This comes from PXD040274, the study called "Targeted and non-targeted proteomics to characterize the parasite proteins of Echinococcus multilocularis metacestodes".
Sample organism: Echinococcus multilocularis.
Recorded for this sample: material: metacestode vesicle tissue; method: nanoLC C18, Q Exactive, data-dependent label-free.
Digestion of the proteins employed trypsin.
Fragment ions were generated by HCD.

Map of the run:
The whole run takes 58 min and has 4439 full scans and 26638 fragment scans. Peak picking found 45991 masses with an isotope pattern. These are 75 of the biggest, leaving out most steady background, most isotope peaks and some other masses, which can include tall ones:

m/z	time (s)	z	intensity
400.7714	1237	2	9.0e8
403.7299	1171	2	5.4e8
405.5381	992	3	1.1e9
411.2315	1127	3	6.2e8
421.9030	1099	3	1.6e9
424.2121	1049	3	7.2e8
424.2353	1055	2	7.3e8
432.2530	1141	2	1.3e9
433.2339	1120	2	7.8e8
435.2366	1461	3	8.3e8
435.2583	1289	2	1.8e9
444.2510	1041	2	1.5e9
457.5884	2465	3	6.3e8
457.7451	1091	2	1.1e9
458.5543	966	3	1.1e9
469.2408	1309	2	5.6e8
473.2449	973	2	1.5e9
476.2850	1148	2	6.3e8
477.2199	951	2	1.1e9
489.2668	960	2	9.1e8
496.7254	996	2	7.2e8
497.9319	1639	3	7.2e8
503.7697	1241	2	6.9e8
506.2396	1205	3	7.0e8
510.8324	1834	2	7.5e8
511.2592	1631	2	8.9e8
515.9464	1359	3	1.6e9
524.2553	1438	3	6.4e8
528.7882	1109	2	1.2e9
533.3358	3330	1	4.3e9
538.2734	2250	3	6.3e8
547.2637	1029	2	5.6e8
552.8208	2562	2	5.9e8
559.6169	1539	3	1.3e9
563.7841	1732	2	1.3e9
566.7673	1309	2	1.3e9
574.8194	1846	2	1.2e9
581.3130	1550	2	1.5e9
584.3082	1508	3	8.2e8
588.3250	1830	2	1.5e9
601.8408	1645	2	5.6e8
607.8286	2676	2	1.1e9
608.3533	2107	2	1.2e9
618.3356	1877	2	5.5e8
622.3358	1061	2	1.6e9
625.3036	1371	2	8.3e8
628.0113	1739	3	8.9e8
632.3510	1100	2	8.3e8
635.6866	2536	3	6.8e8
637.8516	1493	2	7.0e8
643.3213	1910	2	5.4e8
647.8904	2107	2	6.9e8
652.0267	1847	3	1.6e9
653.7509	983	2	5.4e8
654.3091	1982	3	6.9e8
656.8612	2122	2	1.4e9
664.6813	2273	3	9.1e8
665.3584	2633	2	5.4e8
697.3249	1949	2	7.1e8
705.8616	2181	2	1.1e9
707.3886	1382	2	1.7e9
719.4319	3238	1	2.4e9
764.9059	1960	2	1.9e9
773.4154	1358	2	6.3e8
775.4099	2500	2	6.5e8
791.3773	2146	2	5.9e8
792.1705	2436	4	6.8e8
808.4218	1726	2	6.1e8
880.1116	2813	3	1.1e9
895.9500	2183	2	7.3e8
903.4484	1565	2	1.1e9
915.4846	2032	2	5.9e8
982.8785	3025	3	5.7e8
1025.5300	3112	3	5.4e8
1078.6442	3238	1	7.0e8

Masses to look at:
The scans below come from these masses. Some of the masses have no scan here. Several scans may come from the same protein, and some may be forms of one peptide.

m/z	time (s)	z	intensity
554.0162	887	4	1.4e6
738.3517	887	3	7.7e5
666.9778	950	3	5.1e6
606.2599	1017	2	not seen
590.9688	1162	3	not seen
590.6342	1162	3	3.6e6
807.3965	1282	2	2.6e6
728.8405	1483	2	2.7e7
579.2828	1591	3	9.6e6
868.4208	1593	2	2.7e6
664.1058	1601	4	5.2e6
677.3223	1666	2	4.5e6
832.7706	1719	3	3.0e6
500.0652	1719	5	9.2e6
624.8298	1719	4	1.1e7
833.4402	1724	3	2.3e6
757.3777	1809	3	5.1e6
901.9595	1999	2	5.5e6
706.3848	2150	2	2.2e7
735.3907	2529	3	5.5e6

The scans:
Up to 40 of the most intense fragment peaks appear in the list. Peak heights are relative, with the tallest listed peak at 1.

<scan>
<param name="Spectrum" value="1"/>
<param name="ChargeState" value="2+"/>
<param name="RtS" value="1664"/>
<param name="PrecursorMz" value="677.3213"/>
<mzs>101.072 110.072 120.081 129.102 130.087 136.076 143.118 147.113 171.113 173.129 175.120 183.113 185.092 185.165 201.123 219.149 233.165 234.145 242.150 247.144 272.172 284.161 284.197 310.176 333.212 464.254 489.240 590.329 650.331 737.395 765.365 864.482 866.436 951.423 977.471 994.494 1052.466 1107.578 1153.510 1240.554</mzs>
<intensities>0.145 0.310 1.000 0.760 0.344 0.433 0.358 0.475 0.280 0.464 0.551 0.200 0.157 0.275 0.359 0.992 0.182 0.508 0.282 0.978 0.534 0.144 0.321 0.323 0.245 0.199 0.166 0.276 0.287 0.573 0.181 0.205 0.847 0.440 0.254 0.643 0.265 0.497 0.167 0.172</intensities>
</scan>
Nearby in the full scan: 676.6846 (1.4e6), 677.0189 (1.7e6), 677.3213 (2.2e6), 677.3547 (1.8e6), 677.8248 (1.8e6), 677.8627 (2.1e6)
Match: ISTTGEDWMVSK
How sure: confident
From: Dynein light chain type 1 2 (EmuJ_000967000, A0A068YI72)
Explained peaks: y1-H2O = 129.102; y1-NH3 = 130.087; y1 = 147.113; a2 = 173.129; b2-H2O = 183.113; b2 = 201.123; y2 = 234.145; b3-H2O = 284.161; y3 = 333.212; y4 = 464.254; y5 = 650.331; y6 = 765.365; y8 = 951.423; y9 = 1052.466; y10 = 1153.510; y11 = 1240.554

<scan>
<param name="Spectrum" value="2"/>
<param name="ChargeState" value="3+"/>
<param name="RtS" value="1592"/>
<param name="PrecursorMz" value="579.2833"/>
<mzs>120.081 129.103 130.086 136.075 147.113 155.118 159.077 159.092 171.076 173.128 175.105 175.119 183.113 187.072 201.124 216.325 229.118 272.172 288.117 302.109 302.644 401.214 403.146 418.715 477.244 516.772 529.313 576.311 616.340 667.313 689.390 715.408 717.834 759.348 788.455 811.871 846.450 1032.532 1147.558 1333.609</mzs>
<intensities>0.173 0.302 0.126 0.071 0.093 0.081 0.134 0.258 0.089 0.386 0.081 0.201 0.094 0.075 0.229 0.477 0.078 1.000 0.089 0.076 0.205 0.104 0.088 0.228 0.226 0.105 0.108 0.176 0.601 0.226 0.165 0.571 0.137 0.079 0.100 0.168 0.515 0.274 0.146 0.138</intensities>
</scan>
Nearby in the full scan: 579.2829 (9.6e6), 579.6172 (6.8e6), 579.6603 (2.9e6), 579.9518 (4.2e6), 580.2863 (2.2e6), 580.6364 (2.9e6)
Against scan 1, the neutral mass is about 382.20 Da heavier. The peaks in common include scan 1's b2. Moved by the same mass: scan 1's y1 to 529.313 (y4 here), y2 to 616.340 (y5 here), y3 to 715.408 (y6 here), y4 to 846.450 (y7 here), y5 to 1032.532 (y8 here).
Match: ISTTGEDWMVSKEPR
How sure: confident
From: Dynein light chain type 1 2 (EmuJ_000967000, A0A068YI72)
Explained peaks: TG internal = 159.077; Imm-W = 159.092; a2 = 173.128; y1 = 175.119; b2-H2O = 183.113; GE internal = 187.072; b2 = 201.124; y2 = 272.172; TGE internal = 288.117; y3 = 401.214; TGED internal = 403.146; y8++ = 516.772; y4 = 529.313; y5 = 616.340; y11++ = 667.313; y6 = 715.408; y12++ = 717.834; y13-H2O++ = 759.348; y14++ = 811.871; y7 = 846.450; y8 = 1032.532; y9 = 1147.558; y11 = 1333.609

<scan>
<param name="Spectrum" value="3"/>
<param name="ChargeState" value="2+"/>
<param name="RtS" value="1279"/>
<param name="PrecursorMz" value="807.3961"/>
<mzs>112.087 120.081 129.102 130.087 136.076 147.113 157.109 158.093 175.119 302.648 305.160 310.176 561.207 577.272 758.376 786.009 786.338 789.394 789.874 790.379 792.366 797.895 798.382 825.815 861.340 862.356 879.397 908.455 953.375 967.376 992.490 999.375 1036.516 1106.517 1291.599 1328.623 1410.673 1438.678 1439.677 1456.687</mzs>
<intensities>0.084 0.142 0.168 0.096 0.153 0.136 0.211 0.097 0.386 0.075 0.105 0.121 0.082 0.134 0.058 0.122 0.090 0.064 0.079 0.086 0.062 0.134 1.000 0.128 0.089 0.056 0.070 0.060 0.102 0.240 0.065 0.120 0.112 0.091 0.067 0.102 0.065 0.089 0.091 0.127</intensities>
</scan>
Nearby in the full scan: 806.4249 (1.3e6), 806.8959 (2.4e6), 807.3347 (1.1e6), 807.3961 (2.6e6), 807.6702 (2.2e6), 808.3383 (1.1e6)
Match: RQYEQSSLNNAFR as its M+1 isotope
How sure: confident
From: Dynein light chain type 1 2 (EmuJ_000967000, A0A068YI72)
Explained peaks: Imm-R-NH3 = 112.087; Imm-F = 120.081; Imm-Y = 136.076; y1-H2O = 157.109; y1-NH3 = 158.093; y1 = 175.119; y2-NH3 = 305.160; b4 = 577.272; b6 = 792.366; prec-H2O++ = 797.895; prec-NH3++ = 798.382; b7-NH3 = 862.356; b7 = 879.397; y8 = 908.455; b8 = 992.490; y9 = 1036.516; b9 = 1106.517; b11 = 1291.599; y11 = 1328.623; a12 = 1410.673; b12 = 1438.678; y12-NH3 = 1439.677; y12 = 1456.687

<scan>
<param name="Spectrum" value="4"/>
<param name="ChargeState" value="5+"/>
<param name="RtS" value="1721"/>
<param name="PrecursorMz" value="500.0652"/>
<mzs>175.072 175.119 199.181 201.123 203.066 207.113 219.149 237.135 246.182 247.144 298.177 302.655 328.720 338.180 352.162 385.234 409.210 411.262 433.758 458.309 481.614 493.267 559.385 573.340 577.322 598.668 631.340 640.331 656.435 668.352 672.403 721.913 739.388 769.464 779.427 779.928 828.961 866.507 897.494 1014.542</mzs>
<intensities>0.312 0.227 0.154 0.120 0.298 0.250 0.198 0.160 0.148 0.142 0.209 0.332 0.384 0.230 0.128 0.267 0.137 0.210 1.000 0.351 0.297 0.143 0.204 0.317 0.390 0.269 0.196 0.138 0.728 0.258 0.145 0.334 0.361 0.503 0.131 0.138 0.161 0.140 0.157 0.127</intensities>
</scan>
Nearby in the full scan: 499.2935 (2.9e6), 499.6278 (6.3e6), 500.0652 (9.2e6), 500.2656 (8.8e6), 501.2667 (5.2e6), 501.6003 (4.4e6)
Match: SDNTTAIHVDVRPSHPPVDVAIR
How sure: confident
From: Dynein light chain type 1 2 (EmuJ_000967000, A0A068YI72)
Explained peaks: a2 = 175.072; y1 = 175.119; b2 = 203.066; HV internal = 237.135; HVD internal = 352.162; y7++ = 385.234; PPVD internal = 409.210; y8++ = 433.758; y4 = 458.309; y13+++ = 481.614; y5 = 573.340; y16+++ = 598.668; y6 = 672.403; y13++ = 721.913; y7 = 769.464; y14++ = 779.427; y14++ isotope = 779.928; y15++ = 828.961; y8 = 866.507; y16++ = 897.494
Looks chimeric with: VFVHGGAATPSLLVK (3+), giving y2 = 246.182; b2 = 247.144; y5 = 559.385; y6 = 656.435; b7 = 668.352; b8 = 739.388

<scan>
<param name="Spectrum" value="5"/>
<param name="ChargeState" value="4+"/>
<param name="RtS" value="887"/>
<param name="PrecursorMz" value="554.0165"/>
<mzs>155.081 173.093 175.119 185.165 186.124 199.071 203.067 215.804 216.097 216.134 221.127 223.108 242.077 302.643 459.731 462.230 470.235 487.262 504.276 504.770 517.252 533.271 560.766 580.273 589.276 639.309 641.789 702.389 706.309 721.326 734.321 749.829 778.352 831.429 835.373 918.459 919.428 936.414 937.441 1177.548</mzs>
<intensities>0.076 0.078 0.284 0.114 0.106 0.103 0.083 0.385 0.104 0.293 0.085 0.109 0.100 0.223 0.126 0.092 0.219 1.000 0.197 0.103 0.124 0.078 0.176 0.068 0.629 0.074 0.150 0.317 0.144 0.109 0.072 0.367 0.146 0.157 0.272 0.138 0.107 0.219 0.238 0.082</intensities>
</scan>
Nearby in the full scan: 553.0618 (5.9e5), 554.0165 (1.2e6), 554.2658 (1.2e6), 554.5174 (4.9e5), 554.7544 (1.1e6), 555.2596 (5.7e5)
Match: SKTFQSGSNVGSDSESKPTNR
How sure: confident
From: Dynein light chain type 1 2 (EmuJ_000967000, A0A068YI72)
Explained peaks: y1 = 175.119; SD internal = 203.067; QS internal = 216.097; b2 = 216.134; y8++ = 459.731; y4-NH3 = 470.235; y4 = 487.262; y9++ = 517.252; y10++ = 560.766; y11-H2O++ = 580.273; y11++ = 589.276; y6 = 702.389; y7 = 831.429; y8 = 918.459; b9-H2O = 919.428; b9 = 937.441; y11 = 1177.548

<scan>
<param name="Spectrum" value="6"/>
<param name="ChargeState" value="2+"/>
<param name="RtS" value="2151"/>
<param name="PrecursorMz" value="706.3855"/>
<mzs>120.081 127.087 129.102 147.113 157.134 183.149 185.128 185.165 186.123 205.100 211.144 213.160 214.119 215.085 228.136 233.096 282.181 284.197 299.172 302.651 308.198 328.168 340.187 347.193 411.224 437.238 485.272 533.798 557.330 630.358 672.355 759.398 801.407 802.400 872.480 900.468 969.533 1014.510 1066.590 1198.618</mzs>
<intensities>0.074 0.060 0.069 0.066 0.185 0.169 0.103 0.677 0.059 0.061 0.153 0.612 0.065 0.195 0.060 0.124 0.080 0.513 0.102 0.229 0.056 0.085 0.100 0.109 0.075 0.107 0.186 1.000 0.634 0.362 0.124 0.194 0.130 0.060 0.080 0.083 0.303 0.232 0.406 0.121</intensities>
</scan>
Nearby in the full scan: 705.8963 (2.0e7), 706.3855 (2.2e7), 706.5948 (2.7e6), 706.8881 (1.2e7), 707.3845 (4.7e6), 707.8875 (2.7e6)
Match: MTIPPLEPTSLGR
How sure: confident
From: Dynein light chain type 1 2 (EmuJ_000967000, A0A068YI72)
Explained peaks: a2 = 205.100; b2-H2O = 215.085; b2 = 233.096; IPP internal = 308.198; b3-H2O = 328.168; PLE internal = 340.187; PPLE internal = 437.238; y9++ = 485.272; y10++ = 533.798; y6 = 630.358; y7 = 759.398; y8 = 872.480; y9 = 969.533; y10 = 1066.590
Looks chimeric with: VIAINVEDPLAEK (2+), giving y1 = 147.113; b2 = 213.160; b3 = 284.197; y3 = 347.193; y5 = 557.330; y6 = 672.355; y8 = 900.468; y9 = 1014.510

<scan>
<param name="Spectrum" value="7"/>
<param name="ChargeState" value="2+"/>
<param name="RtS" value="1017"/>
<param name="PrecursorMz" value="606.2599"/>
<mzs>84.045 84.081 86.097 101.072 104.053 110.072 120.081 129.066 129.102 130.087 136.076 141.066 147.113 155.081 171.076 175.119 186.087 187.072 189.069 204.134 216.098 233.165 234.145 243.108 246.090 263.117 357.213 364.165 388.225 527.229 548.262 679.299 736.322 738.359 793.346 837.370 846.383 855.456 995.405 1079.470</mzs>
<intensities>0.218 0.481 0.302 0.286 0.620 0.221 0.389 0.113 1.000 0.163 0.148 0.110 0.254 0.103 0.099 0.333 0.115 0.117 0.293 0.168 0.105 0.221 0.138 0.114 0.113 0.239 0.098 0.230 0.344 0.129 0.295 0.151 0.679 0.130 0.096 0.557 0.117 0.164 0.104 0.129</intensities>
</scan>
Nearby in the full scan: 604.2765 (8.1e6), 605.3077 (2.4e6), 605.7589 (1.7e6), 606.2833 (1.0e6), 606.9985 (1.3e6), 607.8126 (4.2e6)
Match: NTSDSEEWSR as its M+1 isotope
How sure: doubtful
From: Dynein light chain type 1 2 (EmuJ_000967000, A0A068YI72), if the peptide is right
Explained peaks: Imm-E-H2O = 84.045; y1 = 175.119; b2 = 216.098; y6 = 793.346; y8 = 995.405

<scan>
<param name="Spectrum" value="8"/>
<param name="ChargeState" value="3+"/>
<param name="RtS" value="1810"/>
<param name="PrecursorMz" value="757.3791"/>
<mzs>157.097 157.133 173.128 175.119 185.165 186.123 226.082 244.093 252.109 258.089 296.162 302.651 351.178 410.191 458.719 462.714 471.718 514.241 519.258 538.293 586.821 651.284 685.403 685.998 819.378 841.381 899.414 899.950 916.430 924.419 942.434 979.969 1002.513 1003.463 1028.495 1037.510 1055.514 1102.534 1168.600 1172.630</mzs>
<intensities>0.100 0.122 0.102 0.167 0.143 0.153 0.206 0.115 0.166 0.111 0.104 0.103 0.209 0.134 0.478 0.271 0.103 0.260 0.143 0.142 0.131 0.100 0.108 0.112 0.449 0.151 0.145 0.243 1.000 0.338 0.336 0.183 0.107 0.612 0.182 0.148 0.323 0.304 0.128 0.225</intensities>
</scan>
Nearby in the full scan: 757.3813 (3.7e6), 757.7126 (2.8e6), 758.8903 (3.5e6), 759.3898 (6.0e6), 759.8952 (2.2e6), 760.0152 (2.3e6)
Match: NHVYPTETLIVSPPAAC[Carbamidomethyl]TGSR
How sure: confident
From: Dynein light chain type 1 2 (EmuJ_000967000, A0A068YI72)
Explained peaks: y1 = 175.119; b2 = 252.109; b3 = 351.178; y8++ = 410.191; y9++ = 458.719; b8-H2O++ = 462.714; b8++ = 471.718; b4 = 514.241; b9-H2O++ = 519.258; y6 = 651.284; y8 = 819.378; b7 = 841.381; y9-NH3 = 899.414; y9 = 916.430; b8-H2O = 924.419; b8 = 942.434; y10 = 1003.463; b9-H2O = 1037.510; b9 = 1055.514; y11 = 1102.534; b10 = 1168.600

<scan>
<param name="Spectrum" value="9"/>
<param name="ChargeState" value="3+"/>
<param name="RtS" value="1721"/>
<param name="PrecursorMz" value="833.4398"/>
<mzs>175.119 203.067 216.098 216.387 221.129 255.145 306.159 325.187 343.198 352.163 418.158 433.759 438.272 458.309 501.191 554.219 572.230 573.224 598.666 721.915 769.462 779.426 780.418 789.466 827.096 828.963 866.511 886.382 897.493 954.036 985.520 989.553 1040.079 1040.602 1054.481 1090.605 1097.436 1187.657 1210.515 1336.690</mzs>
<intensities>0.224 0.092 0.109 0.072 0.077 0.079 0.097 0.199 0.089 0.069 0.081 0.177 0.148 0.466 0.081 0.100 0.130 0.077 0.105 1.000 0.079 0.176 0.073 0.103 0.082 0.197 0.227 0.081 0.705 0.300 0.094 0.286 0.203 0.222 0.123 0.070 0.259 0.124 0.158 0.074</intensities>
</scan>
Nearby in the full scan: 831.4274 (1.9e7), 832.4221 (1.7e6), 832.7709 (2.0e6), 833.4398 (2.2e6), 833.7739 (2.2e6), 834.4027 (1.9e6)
Match: SDNTTAIHVDVRPSHPPVDVAIR as its M+2 isotope
How sure: confident
From: Dynein light chain type 1 2 (EmuJ_000967000, A0A068YI72)
Explained peaks: y1 = 175.119; b2 = 203.067; NT internal = 216.098; HVD internal = 352.163; b4 = 418.158; y8++ = 433.759; y4 = 458.309; b5-H2O = 501.191; b6-H2O = 572.230; y13++ = 721.915; y7 = 769.462; y14++ = 779.426; prec-NH3+++ = 827.096; y15++ = 828.963; y8 = 866.511; y16++ = 897.493; y17++ = 954.036; y18++ = 989.553; y19++ = 1040.079; b10 = 1054.481; y10 = 1090.605; y11 = 1187.657

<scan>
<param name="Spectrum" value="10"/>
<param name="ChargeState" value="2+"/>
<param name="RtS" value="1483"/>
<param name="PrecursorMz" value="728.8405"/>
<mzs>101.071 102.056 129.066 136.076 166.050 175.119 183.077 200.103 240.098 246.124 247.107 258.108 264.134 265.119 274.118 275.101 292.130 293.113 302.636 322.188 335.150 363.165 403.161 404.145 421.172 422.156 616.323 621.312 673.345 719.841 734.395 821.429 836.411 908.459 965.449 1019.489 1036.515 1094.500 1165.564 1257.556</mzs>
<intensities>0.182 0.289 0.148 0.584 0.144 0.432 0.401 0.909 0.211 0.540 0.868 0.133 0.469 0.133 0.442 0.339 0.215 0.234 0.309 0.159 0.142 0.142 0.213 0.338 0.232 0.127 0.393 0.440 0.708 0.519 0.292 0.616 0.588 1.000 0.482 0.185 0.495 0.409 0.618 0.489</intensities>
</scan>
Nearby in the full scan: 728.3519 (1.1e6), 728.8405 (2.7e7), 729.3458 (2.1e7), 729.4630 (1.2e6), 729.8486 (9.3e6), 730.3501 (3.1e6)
Match: QYEQSSLNNAFR
How sure: fairly confident
From: Dynein light chain type 1 2 (EmuJ_000967000, A0A068YI72)
Explained peaks: a1 = 101.071; Imm-E = 102.056; Imm-Y = 136.076; y1 = 175.119; EQ-H2O internal = 240.098; EQ internal = 258.108; a2 = 264.134; YE-CO internal = 265.119; b2-H2O = 274.118; b2-NH3 = 275.101; b2 = 292.130; YE internal = 293.113; y2 = 322.188; b3-H2O = 403.161; b3-NH3 = 404.145; b3 = 421.172; y5 = 621.312; prec-H2O++ = 719.841; y6 = 734.395; y7 = 821.429; y8 = 908.459; y9-NH3 = 1019.489; y9 = 1036.515; y10 = 1165.564

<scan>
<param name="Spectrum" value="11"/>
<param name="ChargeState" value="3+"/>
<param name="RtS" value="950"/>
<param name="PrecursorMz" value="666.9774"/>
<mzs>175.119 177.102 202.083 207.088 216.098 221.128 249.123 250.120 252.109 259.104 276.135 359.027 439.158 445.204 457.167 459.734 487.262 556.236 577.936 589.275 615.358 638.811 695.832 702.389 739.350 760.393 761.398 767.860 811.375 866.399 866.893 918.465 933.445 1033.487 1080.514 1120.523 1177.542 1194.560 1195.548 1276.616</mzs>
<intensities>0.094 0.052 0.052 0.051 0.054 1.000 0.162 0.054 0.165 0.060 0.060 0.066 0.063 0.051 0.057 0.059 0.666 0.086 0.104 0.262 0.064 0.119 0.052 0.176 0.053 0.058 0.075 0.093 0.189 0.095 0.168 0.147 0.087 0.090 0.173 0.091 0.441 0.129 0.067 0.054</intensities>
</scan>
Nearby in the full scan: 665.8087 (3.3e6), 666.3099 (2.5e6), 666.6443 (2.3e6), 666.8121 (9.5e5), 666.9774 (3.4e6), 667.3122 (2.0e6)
Match: TFQSGSNVGSDSESKPTNR as its M+1 isotope
How sure: confident
From: Dynein light chain type 1 2 (EmuJ_000967000, A0A068YI72)
Explained peaks: y1 = 175.119; SN internal = 202.083; QS internal = 216.098; a2 = 221.128; b2 = 249.123; GSN internal = 259.104; FQ internal = 276.135; y8++ = 459.734; y4 = 487.262; y11++ = 589.275; y5 = 615.358; y12++ = 638.811; y13++ = 695.832; y6 = 702.389; y14++ = 739.350; y15++ = 767.860; y16++ = 811.375; y17-H2O++ = 866.399; y17-NH3++ = 866.893; y8 = 918.465; y9 = 1033.487; y10 = 1120.523; y11 = 1177.542; y12 = 1276.616

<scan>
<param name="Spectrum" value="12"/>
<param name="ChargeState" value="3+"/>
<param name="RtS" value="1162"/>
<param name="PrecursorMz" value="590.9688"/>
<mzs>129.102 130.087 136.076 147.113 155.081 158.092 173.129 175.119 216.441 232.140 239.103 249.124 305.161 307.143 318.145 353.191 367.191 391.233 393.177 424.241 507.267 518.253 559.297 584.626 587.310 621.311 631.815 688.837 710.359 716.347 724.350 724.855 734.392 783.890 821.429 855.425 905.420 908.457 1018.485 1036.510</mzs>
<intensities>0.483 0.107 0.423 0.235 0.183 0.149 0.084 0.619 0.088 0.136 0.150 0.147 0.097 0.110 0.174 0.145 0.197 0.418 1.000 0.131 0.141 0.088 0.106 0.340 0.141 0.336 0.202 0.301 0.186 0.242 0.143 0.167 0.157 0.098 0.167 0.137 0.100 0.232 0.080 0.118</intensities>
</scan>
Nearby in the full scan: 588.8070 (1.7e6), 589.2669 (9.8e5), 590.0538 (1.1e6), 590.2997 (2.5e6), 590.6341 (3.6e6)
Match: RRQYEQSSLNNAFR as its M+2 isotope
How sure: confident
From: Dynein light chain type 1 2 (EmuJ_000967000, A0A068YI72)
Explained peaks: Imm-Y = 136.076; y1-NH3 = 158.092; y1 = 175.119; y2-NH3 = 305.161; b5++ = 367.191; b3-NH3 = 424.241; y4 = 507.267; b8++ = 518.253; prec-NH3+++ = 584.626; b4-NH3 = 587.310; y5 = 621.311; b10++ = 631.815; b11++ = 688.837; b5-NH3 = 716.347; b12++ = 724.350; b12++ isotope = 724.855; y6 = 734.392; y7 = 821.429; y8 = 908.457; y9 = 1036.510

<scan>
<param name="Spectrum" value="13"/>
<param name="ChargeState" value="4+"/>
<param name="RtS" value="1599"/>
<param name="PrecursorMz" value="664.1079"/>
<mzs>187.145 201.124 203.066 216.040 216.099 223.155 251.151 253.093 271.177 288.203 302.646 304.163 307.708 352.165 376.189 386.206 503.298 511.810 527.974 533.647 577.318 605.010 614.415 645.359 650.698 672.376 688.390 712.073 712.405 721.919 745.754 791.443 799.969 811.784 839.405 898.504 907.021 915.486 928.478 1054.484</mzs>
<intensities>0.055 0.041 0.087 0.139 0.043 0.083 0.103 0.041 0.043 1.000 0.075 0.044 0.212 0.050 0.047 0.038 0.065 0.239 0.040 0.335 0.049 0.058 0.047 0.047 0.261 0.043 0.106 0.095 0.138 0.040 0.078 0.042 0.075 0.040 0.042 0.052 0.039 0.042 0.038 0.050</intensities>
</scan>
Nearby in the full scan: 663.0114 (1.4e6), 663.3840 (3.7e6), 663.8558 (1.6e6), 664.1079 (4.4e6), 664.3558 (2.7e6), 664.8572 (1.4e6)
Match: SDNTTAIHVDVRPSHPPVDVAIRR as its M+1 isotope
How sure: fairly confident
From: Dynein light chain type 1 2 (EmuJ_000967000, A0A068YI72)
Explained peaks: b2 = 203.066; NT internal = 216.099; IH-CO internal = 223.155; IH internal = 251.151; y5++ = 307.708; HVD internal = 352.165; y9-NH3++ = 503.298; y9++ = 511.810; y14+++ = 533.647; y16+++ = 605.010; y5 = 614.415; y17+++ = 650.698; y12++ = 672.376; y18+++ = 688.390; y19+++ = 712.073; y6-NH3 = 712.405; y20+++ = 745.754; y14-NH3++ = 791.443; y14++ = 799.969; y16-NH3++ = 898.504; y16++ = 907.021; b10 = 1054.484

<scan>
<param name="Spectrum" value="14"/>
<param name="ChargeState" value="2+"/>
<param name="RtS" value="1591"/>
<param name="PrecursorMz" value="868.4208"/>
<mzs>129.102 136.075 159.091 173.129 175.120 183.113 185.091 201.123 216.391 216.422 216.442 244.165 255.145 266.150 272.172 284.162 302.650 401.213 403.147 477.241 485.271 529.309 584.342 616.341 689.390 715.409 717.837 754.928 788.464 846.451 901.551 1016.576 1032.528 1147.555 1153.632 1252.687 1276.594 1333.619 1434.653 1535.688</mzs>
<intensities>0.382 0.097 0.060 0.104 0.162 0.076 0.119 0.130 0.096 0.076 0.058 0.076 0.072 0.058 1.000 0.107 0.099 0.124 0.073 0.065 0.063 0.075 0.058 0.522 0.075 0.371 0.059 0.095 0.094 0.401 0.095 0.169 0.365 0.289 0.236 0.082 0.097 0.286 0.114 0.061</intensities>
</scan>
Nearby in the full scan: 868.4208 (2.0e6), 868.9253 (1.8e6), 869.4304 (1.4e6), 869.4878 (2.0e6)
The same neutral mass as scan 2, at another charge and at about the same time. Recurring here: that scan's y4, y5, y6, y7, y8, y9, y11 and y12++.
Match: ISTTGEDWMVSKEPR
How sure: confident
From: Dynein light chain type 1 2 (EmuJ_000967000, A0A068YI72)
Explained peaks: Imm-W = 159.091; a2 = 173.129; y1 = 175.120; b2-H2O = 183.113; b2 = 201.123; y2-NH3 = 255.145; y2 = 272.172; b3-H2O = 284.162; y3 = 401.213; TGED internal = 403.147; y4 = 529.309; y5 = 616.341; y6 = 715.409; y12++ = 717.837; y7 = 846.451; y8 = 1032.528; y9 = 1147.555; y10 = 1276.594; y11 = 1333.619
Looks chimeric with: LDKGAVHDIVLVGGSTR (2+), giving y5 = 477.241; b5 = 485.271; b6 = 584.342; y7 = 689.390; y8 = 788.464; y9 = 901.551; y10 = 1016.576; y11 = 1153.632

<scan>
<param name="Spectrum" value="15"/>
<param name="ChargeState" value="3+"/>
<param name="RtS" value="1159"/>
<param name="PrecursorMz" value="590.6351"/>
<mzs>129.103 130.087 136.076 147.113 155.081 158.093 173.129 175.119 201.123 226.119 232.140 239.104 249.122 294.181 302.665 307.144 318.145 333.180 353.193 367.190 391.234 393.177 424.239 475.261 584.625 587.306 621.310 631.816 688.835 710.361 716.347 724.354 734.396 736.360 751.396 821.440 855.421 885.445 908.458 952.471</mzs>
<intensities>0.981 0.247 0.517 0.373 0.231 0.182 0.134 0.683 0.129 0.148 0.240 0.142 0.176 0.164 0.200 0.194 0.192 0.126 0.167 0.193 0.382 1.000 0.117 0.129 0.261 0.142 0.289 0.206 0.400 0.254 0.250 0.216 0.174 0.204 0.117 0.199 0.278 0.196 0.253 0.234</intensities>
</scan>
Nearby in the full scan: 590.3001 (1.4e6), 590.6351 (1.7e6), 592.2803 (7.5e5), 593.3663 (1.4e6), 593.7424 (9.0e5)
Match: RRQYEQSSLNNAFR as its M+1 isotope
How sure: confident
From: Dynein light chain type 1 2 (EmuJ_000967000, A0A068YI72)
Explained peaks: Imm-Y = 136.076; y1-NH3 = 158.093; y1 = 175.119; b4++ = 302.665; b5++ = 367.190; b3-NH3 = 424.239; prec-NH3+++ = 584.625; b4-NH3 = 587.306; y5 = 621.310; b10++ = 631.816; b11++ = 688.835; b5-NH3 = 716.347; b12++ = 724.354; y6 = 734.396; y8 = 908.458

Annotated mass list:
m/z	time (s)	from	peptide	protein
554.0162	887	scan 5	SKTFQSGSNVGSDSESKPTNR	Dynein light chain type 1 2 (A0A068YI72)
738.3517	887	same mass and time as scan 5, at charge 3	SKTFQSGSNVGSDSESKPTNR	Dynein light chain type 1 2 (A0A068YI72)
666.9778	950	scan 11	TFQSGSNVGSDSESKPTNR as its M+1 isotope	Dynein light chain type 1 2 (A0A068YI72)
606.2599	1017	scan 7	NTSDSEEWSR as its M+1 isotope (only a guess)	Dynein light chain type 1 2 (A0A068YI72), if the peptide is right
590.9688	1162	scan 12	RRQYEQSSLNNAFR as its M+2 isotope	Dynein light chain type 1 2 (A0A068YI72)
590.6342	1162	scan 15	RRQYEQSSLNNAFR as its M+1 isotope	Dynein light chain type 1 2 (A0A068YI72)
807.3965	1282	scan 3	RQYEQSSLNNAFR as its M+1 isotope	Dynein light chain type 1 2 (A0A068YI72)
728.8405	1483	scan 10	QYEQSSLNNAFR	Dynein light chain type 1 2 (A0A068YI72)
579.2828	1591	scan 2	ISTTGEDWMVSKEPR	Dynein light chain type 1 2 (A0A068YI72)
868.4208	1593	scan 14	ISTTGEDWMVSKEPR	Dynein light chain type 1 2 (A0A068YI72)
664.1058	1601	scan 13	SDNTTAIHVDVRPSHPPVDVAIRR as its M+1 isotope	Dynein light chain type 1 2 (A0A068YI72)
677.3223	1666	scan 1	ISTTGEDWMVSK	Dynein light chain type 1 2 (A0A068YI72)
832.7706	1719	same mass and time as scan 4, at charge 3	SDNTTAIHVDVRPSHPPVDVAIR	Dynein light chain type 1 2 (A0A068YI72)
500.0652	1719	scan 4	SDNTTAIHVDVRPSHPPVDVAIR	Dynein light chain type 1 2 (A0A068YI72)
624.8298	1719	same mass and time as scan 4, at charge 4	SDNTTAIHVDVRPSHPPVDVAIR	Dynein light chain type 1 2 (A0A068YI72)
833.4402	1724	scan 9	SDNTTAIHVDVRPSHPPVDVAIR as its M+2 isotope	Dynein light chain type 1 2 (A0A068YI72)
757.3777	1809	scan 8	NHVYPTETLIVSPPAAC[Carbamidomethyl]TGSR	Dynein light chain type 1 2 (A0A068YI72)
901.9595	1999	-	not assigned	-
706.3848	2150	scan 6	MTIPPLEPTSLGR	Dynein light chain type 1 2 (A0A068YI72)
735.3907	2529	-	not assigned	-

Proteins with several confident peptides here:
- Scans 1, 2, 3, 4, 5, 6, 8, 9, 10, 11, 12, 13, 14 and 15: 11 peptides of Dynein light chain type 1 2 (EmuJ_000967000, A0A068YI72). These scans cover residues 38-58, 75-134, 152-164 and 186-199 of its 613 residues. Scan 7 may belong here too.